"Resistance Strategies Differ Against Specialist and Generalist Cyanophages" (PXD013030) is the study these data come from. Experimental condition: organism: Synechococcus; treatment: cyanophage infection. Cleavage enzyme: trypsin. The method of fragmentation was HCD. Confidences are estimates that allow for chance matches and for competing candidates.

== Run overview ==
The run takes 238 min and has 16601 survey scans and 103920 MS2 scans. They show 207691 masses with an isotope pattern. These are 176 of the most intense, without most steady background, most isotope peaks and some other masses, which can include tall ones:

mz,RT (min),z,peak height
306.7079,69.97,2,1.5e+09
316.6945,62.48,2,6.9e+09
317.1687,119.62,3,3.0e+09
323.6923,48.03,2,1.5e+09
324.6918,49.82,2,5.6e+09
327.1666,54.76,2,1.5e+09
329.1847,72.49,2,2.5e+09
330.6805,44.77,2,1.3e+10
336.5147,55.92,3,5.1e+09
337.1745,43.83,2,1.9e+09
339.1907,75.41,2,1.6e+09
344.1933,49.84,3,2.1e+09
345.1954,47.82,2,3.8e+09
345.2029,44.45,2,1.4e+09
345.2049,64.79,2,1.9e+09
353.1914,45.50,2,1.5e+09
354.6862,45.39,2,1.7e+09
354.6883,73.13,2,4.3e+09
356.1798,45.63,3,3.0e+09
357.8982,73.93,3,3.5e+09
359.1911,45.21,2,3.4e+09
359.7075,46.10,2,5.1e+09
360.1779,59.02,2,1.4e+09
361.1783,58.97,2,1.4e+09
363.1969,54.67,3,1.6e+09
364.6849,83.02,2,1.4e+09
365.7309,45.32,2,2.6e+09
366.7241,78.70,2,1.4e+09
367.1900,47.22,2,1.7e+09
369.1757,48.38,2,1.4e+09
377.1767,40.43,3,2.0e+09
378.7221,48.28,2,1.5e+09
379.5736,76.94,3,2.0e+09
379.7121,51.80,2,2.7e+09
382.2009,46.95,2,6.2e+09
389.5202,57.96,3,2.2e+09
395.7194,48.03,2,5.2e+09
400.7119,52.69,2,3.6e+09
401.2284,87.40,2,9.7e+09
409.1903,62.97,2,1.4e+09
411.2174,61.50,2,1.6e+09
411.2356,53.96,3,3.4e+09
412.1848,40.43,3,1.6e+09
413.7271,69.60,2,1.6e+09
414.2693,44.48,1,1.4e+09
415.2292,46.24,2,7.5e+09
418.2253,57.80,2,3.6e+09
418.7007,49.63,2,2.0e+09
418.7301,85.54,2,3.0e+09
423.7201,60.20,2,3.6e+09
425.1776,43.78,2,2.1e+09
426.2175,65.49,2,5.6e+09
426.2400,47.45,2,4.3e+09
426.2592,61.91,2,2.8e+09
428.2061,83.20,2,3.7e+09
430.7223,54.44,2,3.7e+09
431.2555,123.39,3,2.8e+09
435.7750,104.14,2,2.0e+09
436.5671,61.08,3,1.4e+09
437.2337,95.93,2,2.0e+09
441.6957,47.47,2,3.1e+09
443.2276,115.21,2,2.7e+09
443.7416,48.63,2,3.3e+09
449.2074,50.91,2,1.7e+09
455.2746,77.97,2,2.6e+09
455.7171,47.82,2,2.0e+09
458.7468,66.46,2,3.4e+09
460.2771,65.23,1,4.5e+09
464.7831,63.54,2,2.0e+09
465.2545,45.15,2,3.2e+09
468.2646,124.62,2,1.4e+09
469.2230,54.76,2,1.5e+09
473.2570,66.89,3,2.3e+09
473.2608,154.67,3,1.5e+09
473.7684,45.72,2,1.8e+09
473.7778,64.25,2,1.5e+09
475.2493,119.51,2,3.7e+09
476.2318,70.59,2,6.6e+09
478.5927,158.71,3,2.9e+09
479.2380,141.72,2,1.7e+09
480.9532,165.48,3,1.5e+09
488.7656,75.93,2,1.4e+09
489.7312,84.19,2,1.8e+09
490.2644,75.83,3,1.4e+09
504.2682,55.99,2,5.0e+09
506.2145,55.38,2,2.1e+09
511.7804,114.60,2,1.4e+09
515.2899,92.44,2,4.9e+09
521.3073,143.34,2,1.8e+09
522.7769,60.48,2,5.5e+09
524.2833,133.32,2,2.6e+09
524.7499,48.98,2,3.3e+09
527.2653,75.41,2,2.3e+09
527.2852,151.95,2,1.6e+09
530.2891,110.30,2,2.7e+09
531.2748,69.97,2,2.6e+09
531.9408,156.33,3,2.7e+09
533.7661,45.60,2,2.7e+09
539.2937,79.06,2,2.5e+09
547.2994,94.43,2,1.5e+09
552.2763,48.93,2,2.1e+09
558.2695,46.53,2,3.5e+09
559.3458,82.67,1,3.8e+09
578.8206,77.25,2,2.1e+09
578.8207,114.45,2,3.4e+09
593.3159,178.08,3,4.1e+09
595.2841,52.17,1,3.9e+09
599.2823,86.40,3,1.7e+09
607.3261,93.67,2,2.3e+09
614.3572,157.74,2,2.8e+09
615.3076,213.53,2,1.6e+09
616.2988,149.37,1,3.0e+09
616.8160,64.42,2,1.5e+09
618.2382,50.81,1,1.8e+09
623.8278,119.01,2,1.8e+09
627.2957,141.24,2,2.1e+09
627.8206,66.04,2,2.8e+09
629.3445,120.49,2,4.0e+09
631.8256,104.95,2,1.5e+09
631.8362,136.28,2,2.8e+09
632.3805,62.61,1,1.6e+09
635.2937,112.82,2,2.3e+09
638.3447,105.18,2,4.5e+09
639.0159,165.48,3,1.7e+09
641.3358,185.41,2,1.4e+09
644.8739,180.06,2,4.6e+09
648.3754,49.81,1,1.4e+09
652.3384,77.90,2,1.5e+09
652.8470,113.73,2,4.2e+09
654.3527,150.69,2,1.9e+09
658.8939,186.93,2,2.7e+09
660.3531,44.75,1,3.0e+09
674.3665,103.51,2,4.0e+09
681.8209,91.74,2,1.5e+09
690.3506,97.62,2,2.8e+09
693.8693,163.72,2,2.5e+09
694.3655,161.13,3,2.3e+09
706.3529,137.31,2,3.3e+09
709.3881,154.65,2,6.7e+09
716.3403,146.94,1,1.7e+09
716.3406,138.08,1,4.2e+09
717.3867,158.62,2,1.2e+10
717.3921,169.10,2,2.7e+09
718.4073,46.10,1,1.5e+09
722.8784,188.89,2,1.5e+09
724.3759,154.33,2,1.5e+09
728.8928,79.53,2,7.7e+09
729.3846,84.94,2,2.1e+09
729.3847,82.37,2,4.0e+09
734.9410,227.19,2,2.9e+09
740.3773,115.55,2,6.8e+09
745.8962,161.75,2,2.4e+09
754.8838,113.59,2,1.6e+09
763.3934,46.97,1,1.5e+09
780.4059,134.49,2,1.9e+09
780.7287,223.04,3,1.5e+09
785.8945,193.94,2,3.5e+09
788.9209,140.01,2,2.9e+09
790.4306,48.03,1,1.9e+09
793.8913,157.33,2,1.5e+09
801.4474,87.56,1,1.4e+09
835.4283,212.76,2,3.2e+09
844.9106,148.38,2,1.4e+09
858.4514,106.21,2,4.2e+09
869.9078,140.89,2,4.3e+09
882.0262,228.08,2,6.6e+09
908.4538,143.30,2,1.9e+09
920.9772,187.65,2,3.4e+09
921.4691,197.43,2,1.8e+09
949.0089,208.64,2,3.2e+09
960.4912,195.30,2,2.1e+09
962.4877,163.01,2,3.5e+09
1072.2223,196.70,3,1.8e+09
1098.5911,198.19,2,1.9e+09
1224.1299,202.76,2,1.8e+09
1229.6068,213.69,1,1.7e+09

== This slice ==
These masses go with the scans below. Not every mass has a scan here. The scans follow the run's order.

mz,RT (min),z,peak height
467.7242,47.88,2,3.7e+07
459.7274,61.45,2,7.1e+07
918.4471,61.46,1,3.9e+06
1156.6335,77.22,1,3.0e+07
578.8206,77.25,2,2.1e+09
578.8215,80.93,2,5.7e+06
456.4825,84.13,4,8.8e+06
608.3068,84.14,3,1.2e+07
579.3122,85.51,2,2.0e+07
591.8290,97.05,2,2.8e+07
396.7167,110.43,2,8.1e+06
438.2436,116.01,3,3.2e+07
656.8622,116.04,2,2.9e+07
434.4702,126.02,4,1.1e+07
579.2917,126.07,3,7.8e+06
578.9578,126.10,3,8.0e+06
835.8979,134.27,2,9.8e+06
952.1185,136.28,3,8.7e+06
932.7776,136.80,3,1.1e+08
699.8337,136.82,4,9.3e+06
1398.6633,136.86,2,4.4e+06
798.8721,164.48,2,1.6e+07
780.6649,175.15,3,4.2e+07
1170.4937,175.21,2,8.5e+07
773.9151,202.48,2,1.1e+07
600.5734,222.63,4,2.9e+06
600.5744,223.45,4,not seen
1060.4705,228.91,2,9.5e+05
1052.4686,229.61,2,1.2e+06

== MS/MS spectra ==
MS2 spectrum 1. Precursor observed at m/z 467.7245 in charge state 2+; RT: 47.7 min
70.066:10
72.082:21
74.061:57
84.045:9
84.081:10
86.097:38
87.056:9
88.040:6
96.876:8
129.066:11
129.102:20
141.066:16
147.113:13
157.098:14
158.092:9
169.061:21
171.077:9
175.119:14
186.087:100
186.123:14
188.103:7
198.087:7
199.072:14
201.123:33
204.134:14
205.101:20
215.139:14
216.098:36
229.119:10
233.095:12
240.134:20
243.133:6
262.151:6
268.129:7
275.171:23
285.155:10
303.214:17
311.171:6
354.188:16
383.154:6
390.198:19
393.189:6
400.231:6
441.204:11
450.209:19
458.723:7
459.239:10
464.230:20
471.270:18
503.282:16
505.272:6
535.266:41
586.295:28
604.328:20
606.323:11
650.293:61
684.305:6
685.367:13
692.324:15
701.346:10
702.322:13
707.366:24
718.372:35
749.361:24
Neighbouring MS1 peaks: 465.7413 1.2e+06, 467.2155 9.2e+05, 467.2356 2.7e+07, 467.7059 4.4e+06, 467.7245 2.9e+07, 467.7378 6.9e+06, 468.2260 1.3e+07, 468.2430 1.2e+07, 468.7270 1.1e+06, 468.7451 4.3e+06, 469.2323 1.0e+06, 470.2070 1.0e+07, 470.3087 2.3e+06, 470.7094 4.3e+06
Call: ANVDAAM(ox)AR
Match probability: 99%
Annotated peaks: immonium V at 72.082, immonium N at 87.056, immonium D at 88.040, a2 at 158.092, b2-NH3 at 169.061, y1 at 175.119, b2 at 186.087, b3-NH3 at 268.129, b3 at 285.155, b4-NH3 at 383.154, y3 at 393.189, y4-CH4SO at 400.231, parent-H2O++ at 458.723, y4 at 464.230, y5-CH4SO at 471.270, y5 at 535.266, y6-CH4SO at 586.295, y6 at 650.293, y7-CH4SO at 685.367, y7 at 749.361
Likely interfering peptide: TNNTLDAGK (2+, m/z 467.24): y1 at 147.113, y2 at 204.134, b2 at 216.098, y3 at 275.171, y4 at 390.198, y5 at 503.282, y6 at 604.328, y7 at 718.372

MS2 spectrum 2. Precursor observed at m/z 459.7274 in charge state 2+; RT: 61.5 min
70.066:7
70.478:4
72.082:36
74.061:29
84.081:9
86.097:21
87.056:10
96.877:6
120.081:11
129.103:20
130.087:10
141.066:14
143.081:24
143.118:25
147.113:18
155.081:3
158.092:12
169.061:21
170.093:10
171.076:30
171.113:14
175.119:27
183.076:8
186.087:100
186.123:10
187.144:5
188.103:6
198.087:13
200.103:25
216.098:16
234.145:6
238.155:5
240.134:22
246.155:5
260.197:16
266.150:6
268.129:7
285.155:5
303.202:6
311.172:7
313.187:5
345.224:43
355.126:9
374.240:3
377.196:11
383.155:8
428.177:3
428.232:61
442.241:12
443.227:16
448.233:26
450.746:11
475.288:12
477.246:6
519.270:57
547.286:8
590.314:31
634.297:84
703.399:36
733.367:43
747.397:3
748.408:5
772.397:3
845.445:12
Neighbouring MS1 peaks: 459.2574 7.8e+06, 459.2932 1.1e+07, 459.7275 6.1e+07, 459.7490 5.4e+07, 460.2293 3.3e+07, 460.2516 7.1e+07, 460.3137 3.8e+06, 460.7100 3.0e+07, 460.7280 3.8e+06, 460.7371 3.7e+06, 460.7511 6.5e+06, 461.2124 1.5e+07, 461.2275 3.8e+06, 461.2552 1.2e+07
Compared with scan 1, the neutral mass is about 15.99 Da lighter. Shared peaks include that scan's b2, b3 and y1. Shifted by that mass: that scan's y3 to 377.196, y4 to 448.233, y5 to 519.270, y6 to 634.297, y7 to 733.367.
Call: ANVDAAMAR
Match probability: 99%
Annotated peaks: immonium V at 72.082, immonium N at 87.056, a2 at 158.092, b2-NH3 at 169.061, y1 at 175.119, b2 at 186.087, y2 at 246.155, b3-NH3 at 268.129, b3 at 285.155, y3 at 377.196, b4-NH3 at 383.155, y4 at 448.233, y5 at 519.270, y6 at 634.297, y7 at 733.367

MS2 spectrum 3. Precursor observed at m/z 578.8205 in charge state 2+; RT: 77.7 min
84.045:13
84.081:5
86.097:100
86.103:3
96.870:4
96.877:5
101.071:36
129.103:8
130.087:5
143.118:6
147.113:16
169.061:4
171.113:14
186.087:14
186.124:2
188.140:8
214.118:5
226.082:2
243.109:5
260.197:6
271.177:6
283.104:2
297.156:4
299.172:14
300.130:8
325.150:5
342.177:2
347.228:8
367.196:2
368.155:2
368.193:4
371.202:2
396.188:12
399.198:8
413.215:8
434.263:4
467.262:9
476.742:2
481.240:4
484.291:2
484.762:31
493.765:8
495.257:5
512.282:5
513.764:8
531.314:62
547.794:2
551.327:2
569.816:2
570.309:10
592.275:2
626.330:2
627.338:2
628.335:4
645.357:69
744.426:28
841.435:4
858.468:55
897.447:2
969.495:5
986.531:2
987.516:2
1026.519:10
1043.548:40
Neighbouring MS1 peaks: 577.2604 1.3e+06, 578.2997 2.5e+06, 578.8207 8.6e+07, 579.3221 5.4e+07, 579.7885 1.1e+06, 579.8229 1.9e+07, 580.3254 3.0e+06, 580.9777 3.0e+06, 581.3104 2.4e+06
Call: IGQNVNPSSIK
Match probability: 99%
Annotated peaks: immonium Q-NH3 at 84.045, immonium K-NH3 at 84.081, immonium L/I at 86.097, immonium Q at 101.071, y1-H2O at 129.103, y1-NH3 at 130.087, a2 at 143.118, y1 at 147.113, b2 at 171.113, int. GQ at 186.087, int. NV-CO at 186.124, int. NV at 214.118, int. QN at 243.109, y2 at 260.197, a3 at 271.177, b3 at 299.172, int. GQN at 300.130, int. QNV at 342.177, y3 at 347.228, b4-NH3 at 396.188, int. GQNV at 399.198, b4 at 413.215, y4 at 434.263, a5 at 484.291, y9-H2O++ at 484.762, y9++ at 493.765, b5-NH3 at 495.257, b5 at 512.282, y10-NH3++ at 513.764, y5 at 531.314, parent-H2O++ at 569.816, parent-NH3++ at 570.309, b6 at 626.330, y6-NH3 at 628.335, y6 at 645.357, y7 at 744.426, y8-NH3 at 841.435, y8 at 858.468, b9 at 897.447, y9-NH3 at 969.495, y9 at 986.531, y10-NH3 at 1026.519, y10 at 1043.548

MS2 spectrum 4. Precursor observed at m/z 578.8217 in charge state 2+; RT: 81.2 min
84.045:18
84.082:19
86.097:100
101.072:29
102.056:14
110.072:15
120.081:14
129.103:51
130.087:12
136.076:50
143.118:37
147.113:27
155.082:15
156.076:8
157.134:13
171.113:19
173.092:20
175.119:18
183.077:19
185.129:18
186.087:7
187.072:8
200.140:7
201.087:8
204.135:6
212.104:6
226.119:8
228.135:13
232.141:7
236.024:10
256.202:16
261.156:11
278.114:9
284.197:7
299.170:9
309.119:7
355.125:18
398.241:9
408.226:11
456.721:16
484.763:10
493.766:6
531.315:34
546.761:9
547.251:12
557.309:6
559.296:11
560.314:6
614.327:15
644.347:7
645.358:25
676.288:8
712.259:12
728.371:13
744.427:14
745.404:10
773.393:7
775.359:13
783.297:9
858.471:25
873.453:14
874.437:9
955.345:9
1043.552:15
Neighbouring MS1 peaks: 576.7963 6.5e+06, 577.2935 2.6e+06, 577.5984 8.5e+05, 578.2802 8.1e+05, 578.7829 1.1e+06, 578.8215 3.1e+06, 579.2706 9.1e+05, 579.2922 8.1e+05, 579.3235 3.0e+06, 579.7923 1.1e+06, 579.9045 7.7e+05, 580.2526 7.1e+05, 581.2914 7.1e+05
The same precursor as scan 3, but 3 min later. The peaks in common include that scan's b3, y1, y5, y6, y7, y8, y9++ and y10.
Call: IGQNVNPSSIK
Match probability: 99%
Annotated peaks: immonium Q-NH3 at 84.045, immonium K-NH3 at 84.082, immonium L/I at 86.097, immonium Q at 101.072, y1-H2O at 129.103, y1-NH3 at 130.087, a2 at 143.118, y1 at 147.113, b2 at 171.113, b3 at 299.170, y9-H2O++ at 484.763, y9++ at 493.766, y5 at 531.315, y6 at 645.358, y7 at 744.427, y8 at 858.471, y10 at 1043.552

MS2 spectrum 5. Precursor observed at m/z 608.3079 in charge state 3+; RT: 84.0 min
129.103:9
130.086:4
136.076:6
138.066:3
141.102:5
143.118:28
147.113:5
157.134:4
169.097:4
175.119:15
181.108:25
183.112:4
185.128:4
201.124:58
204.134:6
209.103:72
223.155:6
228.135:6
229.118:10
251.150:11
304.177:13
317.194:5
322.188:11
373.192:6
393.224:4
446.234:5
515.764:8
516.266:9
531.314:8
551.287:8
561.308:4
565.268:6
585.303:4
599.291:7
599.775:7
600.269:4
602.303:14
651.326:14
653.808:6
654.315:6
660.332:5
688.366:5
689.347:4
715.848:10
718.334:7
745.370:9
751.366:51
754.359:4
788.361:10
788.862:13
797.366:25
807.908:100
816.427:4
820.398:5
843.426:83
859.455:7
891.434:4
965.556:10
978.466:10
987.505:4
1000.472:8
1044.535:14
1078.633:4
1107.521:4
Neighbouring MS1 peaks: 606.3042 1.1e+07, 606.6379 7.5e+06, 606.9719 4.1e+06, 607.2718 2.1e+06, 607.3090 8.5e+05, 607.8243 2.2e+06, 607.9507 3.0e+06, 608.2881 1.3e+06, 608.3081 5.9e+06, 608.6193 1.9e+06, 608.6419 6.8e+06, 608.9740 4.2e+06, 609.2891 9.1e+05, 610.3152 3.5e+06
Call: HAIAEAEREGALEEAAR
Match probability: 99%
Annotated peaks: int. AI-CO at 157.134, y1 at 175.119, a2 at 181.108, int. AI at 185.128, b2 at 209.103, b3-H2O at 304.177, y3 at 317.194, b3 at 322.188, b4 at 393.224, y4 at 446.234, y10++ at 551.287, parent-H2O+++ at 602.303, y12++ at 651.326, y6 at 688.366, b13++ at 689.347, y13++ at 715.848, y14++ at 751.366, y15++ at 807.908, y8 at 816.427, y16++ at 843.426

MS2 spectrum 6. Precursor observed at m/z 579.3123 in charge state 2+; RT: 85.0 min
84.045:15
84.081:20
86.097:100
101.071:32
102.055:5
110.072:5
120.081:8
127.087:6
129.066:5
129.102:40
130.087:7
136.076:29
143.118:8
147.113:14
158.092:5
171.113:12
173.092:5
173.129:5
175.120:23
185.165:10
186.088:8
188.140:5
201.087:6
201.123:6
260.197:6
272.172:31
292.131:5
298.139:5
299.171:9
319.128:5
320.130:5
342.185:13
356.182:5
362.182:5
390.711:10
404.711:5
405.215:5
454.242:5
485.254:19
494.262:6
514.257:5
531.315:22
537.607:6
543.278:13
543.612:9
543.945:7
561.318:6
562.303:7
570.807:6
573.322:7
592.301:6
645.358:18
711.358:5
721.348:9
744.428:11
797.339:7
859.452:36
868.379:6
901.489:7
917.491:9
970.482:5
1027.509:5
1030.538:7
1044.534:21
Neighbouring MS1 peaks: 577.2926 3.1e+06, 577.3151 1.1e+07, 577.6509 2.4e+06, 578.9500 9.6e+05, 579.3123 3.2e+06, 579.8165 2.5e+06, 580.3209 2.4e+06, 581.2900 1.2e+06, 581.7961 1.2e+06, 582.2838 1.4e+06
Against scan 4, this peptide measures about 0.98 Da heavier. Shared peaks include scan 4's b2, b3, y1, y5, y6 and y7. Shifted by that mass, divided by the ion's charge: that scan's y8 to 859.452, y9++ to 494.262, y10 to 1044.534.
Call: IGQN(deam)VNPSSIK
Match probability: 99%
Annotated peaks: immonium Q-NH3 at 84.045, immonium K-NH3 at 84.081, immonium L/I at 86.097, immonium Q at 101.071, y1-H2O at 129.102, y1-NH3 at 130.087, a2 at 143.118, y1 at 147.113, int. GQ-CO at 158.092, b2 at 171.113, int. SI-CO at 173.129, int. GQ at 186.088, int. SI at 201.123, y2 at 260.197, b3 at 299.171, y9-H2O++ at 485.254, y9++ at 494.262, y10-NH3++ at 514.257, y5 at 531.315, y6 at 645.358, y7 at 744.428, y8 at 859.452, y9-NH3 at 970.482, y10-NH3 at 1027.509, y10 at 1044.534

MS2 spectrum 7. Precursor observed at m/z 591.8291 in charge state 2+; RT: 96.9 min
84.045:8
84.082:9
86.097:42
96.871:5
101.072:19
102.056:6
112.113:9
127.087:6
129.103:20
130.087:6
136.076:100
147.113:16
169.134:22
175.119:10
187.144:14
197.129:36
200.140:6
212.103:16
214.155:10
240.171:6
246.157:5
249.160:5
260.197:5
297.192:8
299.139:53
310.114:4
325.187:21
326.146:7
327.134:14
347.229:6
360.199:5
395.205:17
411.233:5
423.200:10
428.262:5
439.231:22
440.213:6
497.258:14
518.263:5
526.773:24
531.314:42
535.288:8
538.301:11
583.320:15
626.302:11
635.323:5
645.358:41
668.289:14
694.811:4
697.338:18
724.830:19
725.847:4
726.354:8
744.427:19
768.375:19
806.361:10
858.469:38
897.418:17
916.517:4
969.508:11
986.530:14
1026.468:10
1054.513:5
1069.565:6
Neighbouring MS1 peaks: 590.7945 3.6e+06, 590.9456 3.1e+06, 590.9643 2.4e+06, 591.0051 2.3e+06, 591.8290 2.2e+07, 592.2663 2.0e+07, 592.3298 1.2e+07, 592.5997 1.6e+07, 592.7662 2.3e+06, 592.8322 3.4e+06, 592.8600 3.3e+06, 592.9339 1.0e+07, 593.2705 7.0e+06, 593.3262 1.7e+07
Call: unidentified

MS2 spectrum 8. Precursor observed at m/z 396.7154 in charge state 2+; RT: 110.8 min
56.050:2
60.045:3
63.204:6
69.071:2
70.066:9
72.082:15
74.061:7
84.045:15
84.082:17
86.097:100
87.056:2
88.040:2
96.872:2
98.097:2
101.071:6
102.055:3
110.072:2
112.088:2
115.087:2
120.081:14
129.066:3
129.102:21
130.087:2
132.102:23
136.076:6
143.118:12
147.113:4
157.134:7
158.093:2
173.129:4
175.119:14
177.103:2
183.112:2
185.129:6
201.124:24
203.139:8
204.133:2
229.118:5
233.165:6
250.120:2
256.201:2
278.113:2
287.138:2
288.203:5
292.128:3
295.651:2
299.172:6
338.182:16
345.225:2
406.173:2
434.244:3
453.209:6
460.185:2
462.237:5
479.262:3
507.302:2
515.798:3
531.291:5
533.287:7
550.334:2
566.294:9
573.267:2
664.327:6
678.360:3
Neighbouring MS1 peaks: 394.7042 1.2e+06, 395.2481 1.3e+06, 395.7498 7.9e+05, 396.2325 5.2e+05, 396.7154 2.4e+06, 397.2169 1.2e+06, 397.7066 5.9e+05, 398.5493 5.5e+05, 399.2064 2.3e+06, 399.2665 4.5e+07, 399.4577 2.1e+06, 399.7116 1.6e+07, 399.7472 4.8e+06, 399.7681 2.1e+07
Call: IANYQAI
Match probability: 98%
Annotated peaks: immonium Q-NH3 at 84.045, immonium L/I at 86.097, immonium N at 87.056, immonium Q at 101.071, y1 at 132.102, immonium Y at 136.076, a2 at 157.134, b2 at 185.129, y2 at 203.139, b3 at 299.172, int. NYQ at 406.173, a4 at 434.244, b4 at 462.237, b5-NH3 at 573.267

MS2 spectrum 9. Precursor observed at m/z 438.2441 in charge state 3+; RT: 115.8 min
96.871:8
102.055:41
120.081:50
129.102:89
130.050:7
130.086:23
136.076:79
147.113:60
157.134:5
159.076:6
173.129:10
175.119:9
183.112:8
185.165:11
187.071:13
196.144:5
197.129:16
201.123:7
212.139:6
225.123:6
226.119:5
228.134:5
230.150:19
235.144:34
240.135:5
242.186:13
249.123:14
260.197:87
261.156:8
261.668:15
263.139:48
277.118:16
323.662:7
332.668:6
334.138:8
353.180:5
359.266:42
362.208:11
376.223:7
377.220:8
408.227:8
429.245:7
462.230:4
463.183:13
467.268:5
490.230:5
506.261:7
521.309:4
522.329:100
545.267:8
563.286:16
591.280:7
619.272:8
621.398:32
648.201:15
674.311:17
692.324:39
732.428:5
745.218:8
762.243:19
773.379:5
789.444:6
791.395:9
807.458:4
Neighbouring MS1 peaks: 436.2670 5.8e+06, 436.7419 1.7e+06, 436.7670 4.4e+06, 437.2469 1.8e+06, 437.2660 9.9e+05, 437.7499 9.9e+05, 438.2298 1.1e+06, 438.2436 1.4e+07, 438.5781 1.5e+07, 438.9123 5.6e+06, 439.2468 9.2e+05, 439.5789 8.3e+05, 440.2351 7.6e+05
Call: TKFEGEVYVLK
Match probability: 99%
Annotated peaks: immonium E at 102.055, immonium F at 120.081, y1-H2O at 129.102, y1-NH3 at 130.086, immonium Y at 136.076, y1 at 147.113, int. EG-CO at 159.076, int. EG at 187.071, b2-H2O at 212.139, b2 at 230.150, int. VY-CO at 235.144, y2-H2O at 242.186, int. FE-CO at 249.123, y2 at 260.197, y4++ at 261.668, int. VY at 263.139, int. FE at 277.118, int. FEG at 334.138, y3 at 359.266, int. VYV at 362.208, int. YVL at 376.223, b3 at 377.220, int. FEGE at 463.183, b4 at 506.261, y4 at 522.329, b5-H2O at 545.267, b5 at 563.286, y5 at 621.398, b6-H2O at 674.311, b6 at 692.324, y6-H2O at 732.428, b7-H2O at 773.379, y7-H2O at 789.444, b7 at 791.395, y7 at 807.458

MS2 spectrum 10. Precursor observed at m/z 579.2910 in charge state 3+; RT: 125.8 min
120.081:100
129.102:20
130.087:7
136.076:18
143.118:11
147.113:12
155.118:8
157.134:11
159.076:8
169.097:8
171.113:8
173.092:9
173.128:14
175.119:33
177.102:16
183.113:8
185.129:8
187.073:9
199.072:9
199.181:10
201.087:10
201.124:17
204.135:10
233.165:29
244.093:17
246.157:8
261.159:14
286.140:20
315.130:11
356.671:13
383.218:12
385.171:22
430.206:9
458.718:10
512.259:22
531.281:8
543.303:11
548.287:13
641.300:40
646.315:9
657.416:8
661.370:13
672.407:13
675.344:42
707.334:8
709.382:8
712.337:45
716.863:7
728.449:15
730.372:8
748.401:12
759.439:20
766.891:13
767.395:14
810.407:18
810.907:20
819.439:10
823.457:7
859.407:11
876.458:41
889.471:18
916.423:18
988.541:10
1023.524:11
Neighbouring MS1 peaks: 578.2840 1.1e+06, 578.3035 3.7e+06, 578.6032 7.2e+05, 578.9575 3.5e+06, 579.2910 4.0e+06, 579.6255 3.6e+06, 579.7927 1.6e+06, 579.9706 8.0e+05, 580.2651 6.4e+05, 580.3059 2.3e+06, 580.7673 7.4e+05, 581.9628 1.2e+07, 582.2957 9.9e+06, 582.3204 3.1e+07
Call: YRDLLSAGFAEEHAR picked at isotope +1
Match probability: 99%
Annotated peaks: immonium F at 120.081, immonium Y at 136.076, int. SA at 159.076, int. AE-CO at 173.092, int. LS-CO at 173.128, y1 at 175.119, int. LS-H2O at 183.113, int. AE at 201.087, int. LS at 201.124, y2 at 246.157, y6++ at 356.671, y3 at 383.218, y7++ at 430.206, y8++ at 458.718, y4 at 512.259, b4 at 548.287, y5 at 641.300, b5 at 661.370, y6 at 712.337, b6 at 748.401, b7 at 819.439, y7 at 859.407, b8 at 876.458, y8 at 916.423, b9 at 1023.524

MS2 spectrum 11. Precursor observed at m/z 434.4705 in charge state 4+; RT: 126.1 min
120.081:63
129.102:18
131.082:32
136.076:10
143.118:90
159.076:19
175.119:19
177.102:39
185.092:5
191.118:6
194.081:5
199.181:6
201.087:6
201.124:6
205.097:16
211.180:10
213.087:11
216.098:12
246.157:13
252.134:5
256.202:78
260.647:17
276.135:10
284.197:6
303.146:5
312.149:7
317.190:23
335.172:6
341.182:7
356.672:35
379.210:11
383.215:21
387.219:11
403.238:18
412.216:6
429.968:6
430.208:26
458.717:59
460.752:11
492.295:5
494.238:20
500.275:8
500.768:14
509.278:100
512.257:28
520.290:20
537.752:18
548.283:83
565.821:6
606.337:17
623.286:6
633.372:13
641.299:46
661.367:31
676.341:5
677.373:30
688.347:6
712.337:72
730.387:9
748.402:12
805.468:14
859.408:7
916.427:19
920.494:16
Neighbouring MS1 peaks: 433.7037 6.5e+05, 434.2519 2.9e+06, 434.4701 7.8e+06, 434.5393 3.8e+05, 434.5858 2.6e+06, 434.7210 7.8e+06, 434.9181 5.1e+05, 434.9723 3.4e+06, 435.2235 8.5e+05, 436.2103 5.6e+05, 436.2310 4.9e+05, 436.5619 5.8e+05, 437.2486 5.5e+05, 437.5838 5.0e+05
Call: YRDLLSAGFAEEHAR
Match probability: 99%
Annotated peaks: immonium F at 120.081, int. SA-CO at 131.082, immonium Y at 136.076, int. SA at 159.076, y1 at 175.119, int. GF-CO at 177.102, int. AE at 201.087, int. LS at 201.124, int. GF at 205.097, int. SAG at 216.098, y2 at 246.157, int. AGF at 276.135, b2-NH3 at 303.146, y5-H2O++ at 312.149, y6++ at 356.672, y3 at 383.215, parent-H2O++++ at 429.968, y7++ at 430.208, y8++ at 458.717, y9++ at 494.238, y4 at 512.257, a4 at 520.290, y10++ at 537.752, b4 at 548.283, y5-H2O at 623.286, a5 at 633.372, y5 at 641.299, b5 at 661.367, y6 at 712.337, b6-H2O at 730.387, b6 at 748.402, y7 at 859.408, y8 at 916.427

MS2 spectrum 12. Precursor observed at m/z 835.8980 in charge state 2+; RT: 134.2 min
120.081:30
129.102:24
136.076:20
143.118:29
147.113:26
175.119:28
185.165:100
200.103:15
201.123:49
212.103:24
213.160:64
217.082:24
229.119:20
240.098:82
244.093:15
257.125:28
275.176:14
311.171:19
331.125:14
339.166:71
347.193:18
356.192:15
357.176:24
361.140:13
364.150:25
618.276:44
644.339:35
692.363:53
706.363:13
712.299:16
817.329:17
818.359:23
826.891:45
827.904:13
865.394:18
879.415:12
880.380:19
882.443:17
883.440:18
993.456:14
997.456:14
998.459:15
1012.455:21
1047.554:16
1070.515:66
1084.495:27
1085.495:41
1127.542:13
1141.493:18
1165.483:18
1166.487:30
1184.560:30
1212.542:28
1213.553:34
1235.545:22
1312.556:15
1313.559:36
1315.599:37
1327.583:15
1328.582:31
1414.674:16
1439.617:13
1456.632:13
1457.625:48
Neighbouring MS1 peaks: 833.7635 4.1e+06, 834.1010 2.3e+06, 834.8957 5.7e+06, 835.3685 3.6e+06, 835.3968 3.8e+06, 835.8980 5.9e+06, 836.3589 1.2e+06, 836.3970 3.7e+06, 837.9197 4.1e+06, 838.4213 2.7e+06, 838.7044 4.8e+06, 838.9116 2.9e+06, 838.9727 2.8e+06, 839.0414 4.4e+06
Call: no reliable match

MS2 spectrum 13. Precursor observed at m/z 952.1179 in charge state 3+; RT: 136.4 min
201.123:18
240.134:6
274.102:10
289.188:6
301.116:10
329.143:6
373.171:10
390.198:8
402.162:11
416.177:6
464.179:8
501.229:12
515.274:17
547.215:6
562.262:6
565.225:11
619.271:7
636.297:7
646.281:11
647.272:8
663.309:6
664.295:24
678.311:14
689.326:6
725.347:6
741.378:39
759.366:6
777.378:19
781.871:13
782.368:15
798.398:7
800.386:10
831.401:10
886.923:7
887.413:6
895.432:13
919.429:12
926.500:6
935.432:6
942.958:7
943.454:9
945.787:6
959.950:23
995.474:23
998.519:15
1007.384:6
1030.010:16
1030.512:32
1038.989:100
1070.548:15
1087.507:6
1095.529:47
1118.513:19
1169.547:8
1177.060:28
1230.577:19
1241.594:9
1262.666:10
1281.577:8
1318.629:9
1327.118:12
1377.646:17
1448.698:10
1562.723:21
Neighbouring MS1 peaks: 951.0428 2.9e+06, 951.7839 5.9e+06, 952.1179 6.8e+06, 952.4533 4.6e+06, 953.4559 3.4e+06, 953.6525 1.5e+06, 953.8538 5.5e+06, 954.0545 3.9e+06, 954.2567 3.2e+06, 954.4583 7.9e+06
Call: VTGDQYISAEQVNAFC(cam)GSK(cm)PEPEAAK
Match probability: 35%
Annotated peaks: b2 at 201.123, b3-H2O at 240.134, int. TGD at 274.102, y3 at 289.188, int. GDQ at 301.116, int. AEQ at 329.143, b4 at 373.171, int. TGDQ at 402.162, int. SAEQ at 416.177, int. GDQY at 464.179, b5 at 501.229, y5 at 515.274, a6 at 636.297, b6-H2O at 646.281, b6-NH3 at 647.272, b6 at 664.295, y13++ at 725.347, y7 at 741.378, b7-H2O at 759.366, b7 at 777.378, y14++ at 782.368, y16-H2O++ at 886.923, y16-NH3++ at 887.413, b9 at 935.432, y20-NH3++ at 1087.507, y22++ at 1241.594

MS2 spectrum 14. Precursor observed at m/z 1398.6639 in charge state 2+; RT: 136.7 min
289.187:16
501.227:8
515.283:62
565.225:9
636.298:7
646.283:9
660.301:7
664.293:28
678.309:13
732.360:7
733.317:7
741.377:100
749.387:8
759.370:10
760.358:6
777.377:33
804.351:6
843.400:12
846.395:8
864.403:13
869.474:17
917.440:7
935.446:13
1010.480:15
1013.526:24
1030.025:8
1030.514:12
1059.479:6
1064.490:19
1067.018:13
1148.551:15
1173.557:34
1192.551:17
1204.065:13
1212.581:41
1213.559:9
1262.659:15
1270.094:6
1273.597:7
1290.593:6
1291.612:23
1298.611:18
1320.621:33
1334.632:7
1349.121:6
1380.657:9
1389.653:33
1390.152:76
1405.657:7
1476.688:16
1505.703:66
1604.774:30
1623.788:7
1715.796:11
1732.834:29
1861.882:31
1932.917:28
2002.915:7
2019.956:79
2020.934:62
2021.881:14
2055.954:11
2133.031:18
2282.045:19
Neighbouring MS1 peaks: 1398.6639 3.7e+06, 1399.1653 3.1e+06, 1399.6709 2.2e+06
Call: VTGDQYISAEQVNAFC(cam)GSKPEPEAAK
Match probability: 99%
Annotated peaks: y3 at 289.187, b5 at 501.227, y5 at 515.283, a6 at 636.298, b6-H2O at 646.283, b6 at 664.293, y7 at 741.377, a7 at 749.387, b7-H2O at 759.370, b7-NH3 at 760.358, b7 at 777.377, b8-H2O at 846.395, b8 at 864.403, y8 at 869.474, b9-H2O at 917.440, b9 at 935.446, y19++ at 1010.480, y10 at 1013.526, b10 at 1064.490, y20++ at 1067.018, y21++ at 1148.551, y11 at 1173.557, b11 at 1192.551, y22-NH3++ at 1204.065, y22++ at 1212.581, y23++ at 1270.094, b12-H2O at 1273.597, b12 at 1291.612, y24++ at 1298.611, y12 at 1320.621, y25++ at 1349.121, parent-H2O++ at 1389.653, parent-NH3++ at 1390.152, b13 at 1405.657, b14 at 1476.688, y14 at 1505.703, y15 at 1604.774, y16-NH3 at 1715.796, y16 at 1732.834, y17 at 1861.882, y18 at 1932.917, y19-NH3 at 2002.915, y19 at 2019.956, b19 at 2055.954, y20 at 2133.031, b21 at 2282.045

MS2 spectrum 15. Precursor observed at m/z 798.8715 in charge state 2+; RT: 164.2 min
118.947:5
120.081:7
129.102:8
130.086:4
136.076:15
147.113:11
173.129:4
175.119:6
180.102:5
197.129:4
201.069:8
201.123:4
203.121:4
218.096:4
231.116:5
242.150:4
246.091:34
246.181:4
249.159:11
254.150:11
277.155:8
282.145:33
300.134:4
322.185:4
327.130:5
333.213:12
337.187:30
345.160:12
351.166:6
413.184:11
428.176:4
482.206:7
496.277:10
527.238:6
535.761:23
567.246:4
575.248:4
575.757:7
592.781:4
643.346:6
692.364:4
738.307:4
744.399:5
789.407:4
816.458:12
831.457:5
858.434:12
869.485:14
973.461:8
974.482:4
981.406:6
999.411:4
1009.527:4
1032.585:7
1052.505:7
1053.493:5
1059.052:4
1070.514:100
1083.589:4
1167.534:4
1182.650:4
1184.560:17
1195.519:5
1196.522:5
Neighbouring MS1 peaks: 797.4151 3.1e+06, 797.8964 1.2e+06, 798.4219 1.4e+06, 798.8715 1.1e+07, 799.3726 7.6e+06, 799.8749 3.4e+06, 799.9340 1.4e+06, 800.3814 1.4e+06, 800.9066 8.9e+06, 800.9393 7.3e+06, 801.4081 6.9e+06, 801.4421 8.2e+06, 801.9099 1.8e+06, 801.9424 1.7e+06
Call: (pyro)-QAVMNPDNTFYSVK
Match probability: 99%
Annotated peaks: immonium F at 120.081, y1-H2O at 129.102, y1-NH3 at 130.086, immonium Y at 136.076, y1 at 147.113, int. VM-CO at 203.121, int. MN-CO at 218.096, int. VM at 231.116, int. MN at 246.091, y2 at 246.181, a3 at 254.150, b3 at 282.145, int. NPD at 327.130, y3 at 333.213, int. VMN at 345.160, b4 at 413.184, int. PDNT at 428.176, y4 at 496.277, y9++ at 535.761, int. PDNTF at 575.248, y10++ at 592.781, y5 at 643.346, int. PDNTFY at 738.307, y6 at 744.399, y7 at 858.434, y8 at 973.461, y9-H2O at 1052.505, y9-NH3 at 1053.493, y9 at 1070.514, y10-NH3 at 1167.534, y10 at 1184.560

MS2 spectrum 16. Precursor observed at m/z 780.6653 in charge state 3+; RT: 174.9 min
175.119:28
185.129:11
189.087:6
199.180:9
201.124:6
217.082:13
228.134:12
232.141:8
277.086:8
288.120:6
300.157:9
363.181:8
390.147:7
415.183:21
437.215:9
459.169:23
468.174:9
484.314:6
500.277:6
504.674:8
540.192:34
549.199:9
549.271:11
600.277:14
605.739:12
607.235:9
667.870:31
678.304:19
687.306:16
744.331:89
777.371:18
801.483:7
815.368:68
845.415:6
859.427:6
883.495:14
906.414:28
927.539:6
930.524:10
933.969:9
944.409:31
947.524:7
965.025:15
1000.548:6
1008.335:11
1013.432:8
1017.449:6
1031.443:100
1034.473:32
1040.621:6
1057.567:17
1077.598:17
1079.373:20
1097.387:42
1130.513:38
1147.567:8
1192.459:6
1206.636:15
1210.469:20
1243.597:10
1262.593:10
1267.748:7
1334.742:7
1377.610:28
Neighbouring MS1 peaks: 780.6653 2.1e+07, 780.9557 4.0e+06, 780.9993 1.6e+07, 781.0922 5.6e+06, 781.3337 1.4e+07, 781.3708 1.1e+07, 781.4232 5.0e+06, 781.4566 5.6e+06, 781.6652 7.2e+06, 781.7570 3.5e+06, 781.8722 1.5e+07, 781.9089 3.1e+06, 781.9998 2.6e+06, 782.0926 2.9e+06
Call: M(ox)ETTQGDC(cam)SALVSEAGSYFDR
Match probability: 99%
Annotated peaks: y1 at 175.119, int. SE-CO at 189.087, int. SE at 217.082, b2 at 277.086, int. SEA at 288.120, y3 at 437.215, y4 at 600.277, b5 at 607.235, y5 at 687.306, y6 at 744.331, y7 at 815.368, y8 at 944.409, b9-H2O at 1008.335, y9-H2O at 1013.432, y9 at 1031.443, b10-H2O at 1079.373, b10 at 1097.387, y10 at 1130.513, b11-H2O at 1192.459, b11 at 1210.469, y11 at 1243.597
Likely interfering peptide: AIDDLQEVEWMGR (2+, m/z 781.37): b2 at 185.129, y2 at 232.141, b3 at 300.157, y3 at 363.181, b4 at 415.183, y5 at 678.304, y6 at 777.371, y7 at 906.414, y8 at 1034.473, y11 at 1377.610

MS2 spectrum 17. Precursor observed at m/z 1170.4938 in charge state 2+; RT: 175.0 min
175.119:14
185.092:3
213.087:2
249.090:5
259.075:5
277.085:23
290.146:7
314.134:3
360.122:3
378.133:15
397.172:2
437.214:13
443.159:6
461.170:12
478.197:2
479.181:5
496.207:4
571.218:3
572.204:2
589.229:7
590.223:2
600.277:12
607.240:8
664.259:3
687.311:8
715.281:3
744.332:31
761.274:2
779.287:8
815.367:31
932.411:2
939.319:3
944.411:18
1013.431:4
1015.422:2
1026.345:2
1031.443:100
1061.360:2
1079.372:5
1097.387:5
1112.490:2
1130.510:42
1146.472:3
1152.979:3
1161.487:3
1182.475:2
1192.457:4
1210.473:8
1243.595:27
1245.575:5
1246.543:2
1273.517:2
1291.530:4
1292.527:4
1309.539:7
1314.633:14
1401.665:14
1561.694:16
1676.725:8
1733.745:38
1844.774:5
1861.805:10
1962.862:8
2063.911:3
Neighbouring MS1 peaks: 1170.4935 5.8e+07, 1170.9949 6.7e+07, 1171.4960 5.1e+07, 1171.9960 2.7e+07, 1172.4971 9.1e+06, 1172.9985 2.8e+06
Same neutral mass as scan 16, at another charge and at about the same time. The peaks in common include scan 16's y4, y5, y6, y7, y8, y9, y10 and y11.
Call: M(ox)ETTQGDC(cam)SALVSEAGSYFDR
Match probability: 99%
Annotated peaks: y1 at 175.119, b2-CH4SO at 213.087, a2 at 249.090, b2-H2O at 259.075, b2 at 277.085, y2 at 290.146, b3-CH4SO at 314.134, b3-H2O at 360.122, b3 at 378.133, y3 at 437.214, b4-H2O at 461.170, b4 at 479.181, b5-H2O at 589.229, y4 at 600.277, b5 at 607.240, b6 at 664.259, y5 at 687.311, y6 at 744.332, b7-H2O at 761.274, b7 at 779.287, y7 at 815.367, b8 at 939.319, y8 at 944.411, y9-H2O at 1013.431, b9 at 1026.345, y9 at 1031.443, b10-H2O at 1079.372, b10 at 1097.387, y10 at 1130.510, b11-CH4SO at 1146.472, parent-H2O++ at 1161.487, a11 at 1182.475, b11-H2O at 1192.457, b11 at 1210.473, y11 at 1243.595, b12-H2O at 1291.530, b12-H2O 13C at 1292.527, b12 at 1309.539, y12 at 1314.633, y13 at 1401.665, y14 at 1561.694, y15 at 1676.725, y16 at 1733.745, y17-NH3 at 1844.774, y17 at 1861.805, y18 at 1962.862, y19 at 2063.911

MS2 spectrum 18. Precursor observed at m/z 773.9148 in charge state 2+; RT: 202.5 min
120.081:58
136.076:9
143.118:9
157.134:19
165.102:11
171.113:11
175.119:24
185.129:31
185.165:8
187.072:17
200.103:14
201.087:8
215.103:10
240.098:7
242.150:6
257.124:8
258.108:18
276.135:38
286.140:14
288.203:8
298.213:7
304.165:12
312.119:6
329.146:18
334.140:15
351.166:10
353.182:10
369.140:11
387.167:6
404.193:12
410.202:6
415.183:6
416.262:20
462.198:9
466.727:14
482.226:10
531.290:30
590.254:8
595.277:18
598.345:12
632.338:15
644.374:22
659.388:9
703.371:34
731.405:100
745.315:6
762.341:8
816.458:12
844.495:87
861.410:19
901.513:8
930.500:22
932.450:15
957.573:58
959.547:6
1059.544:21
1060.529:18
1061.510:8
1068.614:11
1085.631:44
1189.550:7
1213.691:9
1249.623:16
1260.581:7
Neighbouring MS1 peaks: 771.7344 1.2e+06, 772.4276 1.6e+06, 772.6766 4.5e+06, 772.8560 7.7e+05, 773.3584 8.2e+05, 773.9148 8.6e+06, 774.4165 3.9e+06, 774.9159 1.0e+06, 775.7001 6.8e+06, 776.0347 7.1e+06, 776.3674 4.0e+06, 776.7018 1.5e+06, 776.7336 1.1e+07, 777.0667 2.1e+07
Call: GEFQQLLSLDQLR
Match probability: 99%
Annotated peaks: immonium F at 120.081, y1 at 175.119, b2 at 187.072, int. QL at 242.150, int. QQ at 257.124, int. FQ at 276.135, y2 at 288.203, b3 at 334.140, int. FQQ at 404.193, y3 at 416.262, b4 at 462.198, y4 at 531.290, b5 at 590.254, y10-H2O++ at 598.345, y5 at 644.374, y6 at 731.405, y7 at 844.495, y8 at 957.573, y9-NH3 at 1068.614, y9 at 1085.631, y10 at 1213.691

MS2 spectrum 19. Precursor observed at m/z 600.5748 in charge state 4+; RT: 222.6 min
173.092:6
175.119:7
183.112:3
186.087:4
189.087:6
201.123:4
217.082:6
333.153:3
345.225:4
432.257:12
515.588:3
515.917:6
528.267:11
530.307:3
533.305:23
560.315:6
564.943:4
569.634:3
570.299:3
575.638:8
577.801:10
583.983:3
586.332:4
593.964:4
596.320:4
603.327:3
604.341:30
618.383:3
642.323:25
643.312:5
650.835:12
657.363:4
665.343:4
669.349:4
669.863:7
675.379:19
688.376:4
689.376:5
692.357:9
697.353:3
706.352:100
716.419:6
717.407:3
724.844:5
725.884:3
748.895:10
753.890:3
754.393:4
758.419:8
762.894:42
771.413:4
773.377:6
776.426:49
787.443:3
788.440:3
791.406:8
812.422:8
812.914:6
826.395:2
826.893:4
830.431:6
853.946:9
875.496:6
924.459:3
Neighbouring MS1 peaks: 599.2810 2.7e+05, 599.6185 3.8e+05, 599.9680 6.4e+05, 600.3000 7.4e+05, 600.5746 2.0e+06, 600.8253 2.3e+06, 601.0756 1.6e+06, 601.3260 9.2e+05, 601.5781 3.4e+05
Call: FRDLAISHDVEQIVTAATSAVR
Match probability: 99%
Annotated peaks: int. TA at 173.092, y1 at 175.119, int. IS-H2O at 183.112, int. TS at 189.087, int. IS at 201.123, y3 at 345.225, y4 at 432.257, b9++ at 528.267, y5 at 533.305, b15+++ at 575.638, b10++ at 577.801, y6-H2O at 586.332, parent-NH3++++ at 596.320, b5 at 603.327, y6 at 604.341, b11++ at 642.323, y7-H2O at 657.363, y7 at 675.379, b12-H2O++ at 697.353, b12++ at 706.352, b13-H2O++ at 753.890, b13-H2O++ 13C at 754.393, y8-H2O at 758.419, b13++ at 762.894, y8 at 776.426, b14++ at 812.422, b15-H2O++ at 853.946, y9 at 875.496

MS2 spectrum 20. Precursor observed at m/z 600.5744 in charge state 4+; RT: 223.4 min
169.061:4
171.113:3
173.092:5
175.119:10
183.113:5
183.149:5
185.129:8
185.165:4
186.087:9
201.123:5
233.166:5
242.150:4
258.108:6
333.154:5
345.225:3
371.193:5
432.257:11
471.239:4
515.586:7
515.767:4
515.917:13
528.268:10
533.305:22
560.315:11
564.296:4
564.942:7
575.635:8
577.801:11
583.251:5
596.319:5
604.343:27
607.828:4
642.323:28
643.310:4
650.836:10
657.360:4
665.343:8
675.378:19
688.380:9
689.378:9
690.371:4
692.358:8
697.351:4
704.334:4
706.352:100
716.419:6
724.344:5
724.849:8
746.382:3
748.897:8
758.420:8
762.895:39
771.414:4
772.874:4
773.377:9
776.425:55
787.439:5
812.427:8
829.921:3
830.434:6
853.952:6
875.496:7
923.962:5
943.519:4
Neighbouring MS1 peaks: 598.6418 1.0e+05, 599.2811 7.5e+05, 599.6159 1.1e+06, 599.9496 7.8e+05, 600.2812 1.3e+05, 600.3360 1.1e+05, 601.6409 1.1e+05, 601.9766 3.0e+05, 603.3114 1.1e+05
Same precursor as scan 19. Recurring here: that scan's y1, y3, y4, y5, y6, y7, y8 and y9.
Call: FRDLAISHDVEQIVTAATSAVR
Match probability: 99%
Annotated peaks: int. AV at 171.113, int. TA at 173.092, y1 at 175.119, int. IS-H2O at 183.113, int. LA at 185.129, int. IS at 201.123, int. QI at 242.150, int. EQ at 258.108, y3 at 345.225, int. EQI at 371.193, y4 at 432.257, b12+++ at 471.239, b9++ at 528.268, y5 at 533.305, b15+++ at 575.635, b10++ at 577.801, parent-NH3++++ at 596.319, y6 at 604.343, b11++ at 642.323, y7 at 675.378, b12-H2O++ at 697.351, b12++ at 706.352, y8-H2O at 758.420, b13++ at 762.895, y8 at 776.425, b14++ at 812.427, b15-H2O++ at 853.952, y9 at 875.496

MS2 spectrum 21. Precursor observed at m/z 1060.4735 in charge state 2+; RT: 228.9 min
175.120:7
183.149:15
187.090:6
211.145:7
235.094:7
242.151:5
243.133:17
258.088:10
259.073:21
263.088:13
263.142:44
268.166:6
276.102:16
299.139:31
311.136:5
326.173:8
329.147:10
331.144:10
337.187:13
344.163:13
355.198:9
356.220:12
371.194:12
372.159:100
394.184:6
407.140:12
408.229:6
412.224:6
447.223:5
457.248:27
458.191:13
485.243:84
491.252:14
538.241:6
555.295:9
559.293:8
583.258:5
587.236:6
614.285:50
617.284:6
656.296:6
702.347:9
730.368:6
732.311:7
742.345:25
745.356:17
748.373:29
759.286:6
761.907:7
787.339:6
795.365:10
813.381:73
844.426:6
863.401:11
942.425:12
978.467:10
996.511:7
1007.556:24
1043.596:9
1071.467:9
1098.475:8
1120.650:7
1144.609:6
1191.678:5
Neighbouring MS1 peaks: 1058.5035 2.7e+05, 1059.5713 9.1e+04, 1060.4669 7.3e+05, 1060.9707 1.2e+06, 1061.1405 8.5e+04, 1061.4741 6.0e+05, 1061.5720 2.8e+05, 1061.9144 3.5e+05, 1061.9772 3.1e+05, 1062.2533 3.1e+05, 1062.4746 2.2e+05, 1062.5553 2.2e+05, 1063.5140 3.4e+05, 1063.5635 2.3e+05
Call: (pyro)-QM(ox)LLEQAEEGEDPIGSMMI
Match probability: 90%
Annotated peaks: int. PI-CO at 183.149, int. PI at 211.145, int. MM-CO at 235.094, int. LE at 243.133, b2 at 259.073, int. MM at 263.088, y2 at 263.142, int. PIG at 268.166, int. GSM at 276.102, int. EQA-H2O at 311.136, int. DPI at 326.173, int. EQA at 329.147, a3 at 344.163, int. PIGS at 355.198, int. LLE at 356.220, int. LEQ at 371.194, b3 at 372.159, y3 at 394.184, int. GSMM at 407.140, a4 at 457.248, int. EQAE at 458.191, b4 at 485.243, y5 at 538.241, b5 at 614.285, y7-H2O at 730.368, b6 at 742.345, y7 at 748.373, b7-H2O at 795.365, b7 at 813.381, y8 at 863.401, b8 at 942.425, b9 at 1071.467

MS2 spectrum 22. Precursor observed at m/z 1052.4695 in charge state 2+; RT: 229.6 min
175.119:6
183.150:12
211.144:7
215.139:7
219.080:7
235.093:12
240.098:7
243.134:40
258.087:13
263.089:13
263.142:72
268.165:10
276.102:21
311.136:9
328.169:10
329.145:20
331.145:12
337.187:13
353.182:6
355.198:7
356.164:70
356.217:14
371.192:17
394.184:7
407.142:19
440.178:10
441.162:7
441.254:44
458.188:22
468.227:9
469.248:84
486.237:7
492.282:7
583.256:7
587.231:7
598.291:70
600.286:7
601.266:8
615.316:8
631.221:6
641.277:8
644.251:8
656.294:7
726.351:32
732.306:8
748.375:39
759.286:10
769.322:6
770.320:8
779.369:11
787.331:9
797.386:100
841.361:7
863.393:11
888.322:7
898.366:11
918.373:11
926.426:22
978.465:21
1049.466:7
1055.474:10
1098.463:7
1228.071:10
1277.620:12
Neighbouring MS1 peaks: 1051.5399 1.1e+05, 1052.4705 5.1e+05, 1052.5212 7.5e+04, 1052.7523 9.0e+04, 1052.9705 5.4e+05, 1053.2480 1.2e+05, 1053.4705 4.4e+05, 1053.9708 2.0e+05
Relative to scan 21, the neutral mass is about 16.01 Da lighter. The peaks in common include that scan's y2, y3, y7 and y8. Moved by the same mass: that scan's b5 to 598.291, b6 to 726.351, b7 to 797.386, b8 to 926.426, b9 to 1055.474.
Call: (pyro)-QMLLEQAEEGEDPIGSMMI
Match probability: 99%
Annotated peaks: int. PI-CO at 183.150, int. PI at 211.144, int. LE-CO at 215.139, int. SM at 219.080, int. MM-CO at 235.093, int. LE at 243.134, int. MM at 263.089, y2 at 263.142, int. PIG at 268.165, int. GSM at 276.102, int. EQA-H2O at 311.136, a3 at 328.169, int. EQA at 329.145, int. LEQ-H2O at 353.182, int. PIGS at 355.198, b3 at 356.164, int. LLE at 356.217, int. LEQ at 371.192, y3 at 394.184, int. GSMM at 407.142, a4 at 441.254, int. EQAE at 458.188, b4 at 469.248, int. PIGSM at 486.237, b5 at 598.291, b6 at 726.351, y7 at 748.375, b7-H2O at 779.369, b7 at 797.386, y8 at 863.393, b8 at 926.426, y10 at 1049.466, b9 at 1055.474

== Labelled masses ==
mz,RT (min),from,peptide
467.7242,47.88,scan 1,ANVDAAM(ox)AR
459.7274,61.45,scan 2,ANVDAAMAR
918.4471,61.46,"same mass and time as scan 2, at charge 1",ANVDAAMAR
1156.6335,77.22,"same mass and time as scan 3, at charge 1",IGQNVNPSSIK
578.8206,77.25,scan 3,IGQNVNPSSIK
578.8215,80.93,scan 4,IGQNVNPSSIK
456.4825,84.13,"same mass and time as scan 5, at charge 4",HAIAEAEREGALEEAAR
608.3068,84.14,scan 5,HAIAEAEREGALEEAAR
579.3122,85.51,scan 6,IGQN(deam)VNPSSIK
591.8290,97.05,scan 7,unknown
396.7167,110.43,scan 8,IANYQAI
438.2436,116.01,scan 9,TKFEGEVYVLK
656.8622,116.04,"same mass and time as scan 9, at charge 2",TKFEGEVYVLK
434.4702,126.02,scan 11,YRDLLSAGFAEEHAR
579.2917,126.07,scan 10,YRDLLSAGFAEEHAR picked at isotope +1
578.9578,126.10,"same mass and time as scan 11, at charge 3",YRDLLSAGFAEEHAR
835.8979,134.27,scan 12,unknown
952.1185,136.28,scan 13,VTGDQYISAEQVNAFC(cam)GSK(cm)PEPEAAK (only a guess)
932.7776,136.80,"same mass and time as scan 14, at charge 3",VTGDQYISAEQVNAFC(cam)GSKPEPEAAK
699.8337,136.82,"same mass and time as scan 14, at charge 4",VTGDQYISAEQVNAFC(cam)GSKPEPEAAK
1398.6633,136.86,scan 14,VTGDQYISAEQVNAFC(cam)GSKPEPEAAK
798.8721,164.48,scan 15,(pyro)-QAVMNPDNTFYSVK
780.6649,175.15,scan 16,M(ox)ETTQGDC(cam)SALVSEAGSYFDR
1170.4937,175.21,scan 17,M(ox)ETTQGDC(cam)SALVSEAGSYFDR
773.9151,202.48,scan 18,GEFQQLLSLDQLR
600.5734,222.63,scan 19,FRDLAISHDVEQIVTAATSAVR
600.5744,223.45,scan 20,FRDLAISHDVEQIVTAATSAVR
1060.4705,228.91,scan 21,(pyro)-QM(ox)LLEQAEEGEDPIGSMMI
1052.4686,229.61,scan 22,(pyro)-QMLLEQAEEGEDPIGSMMI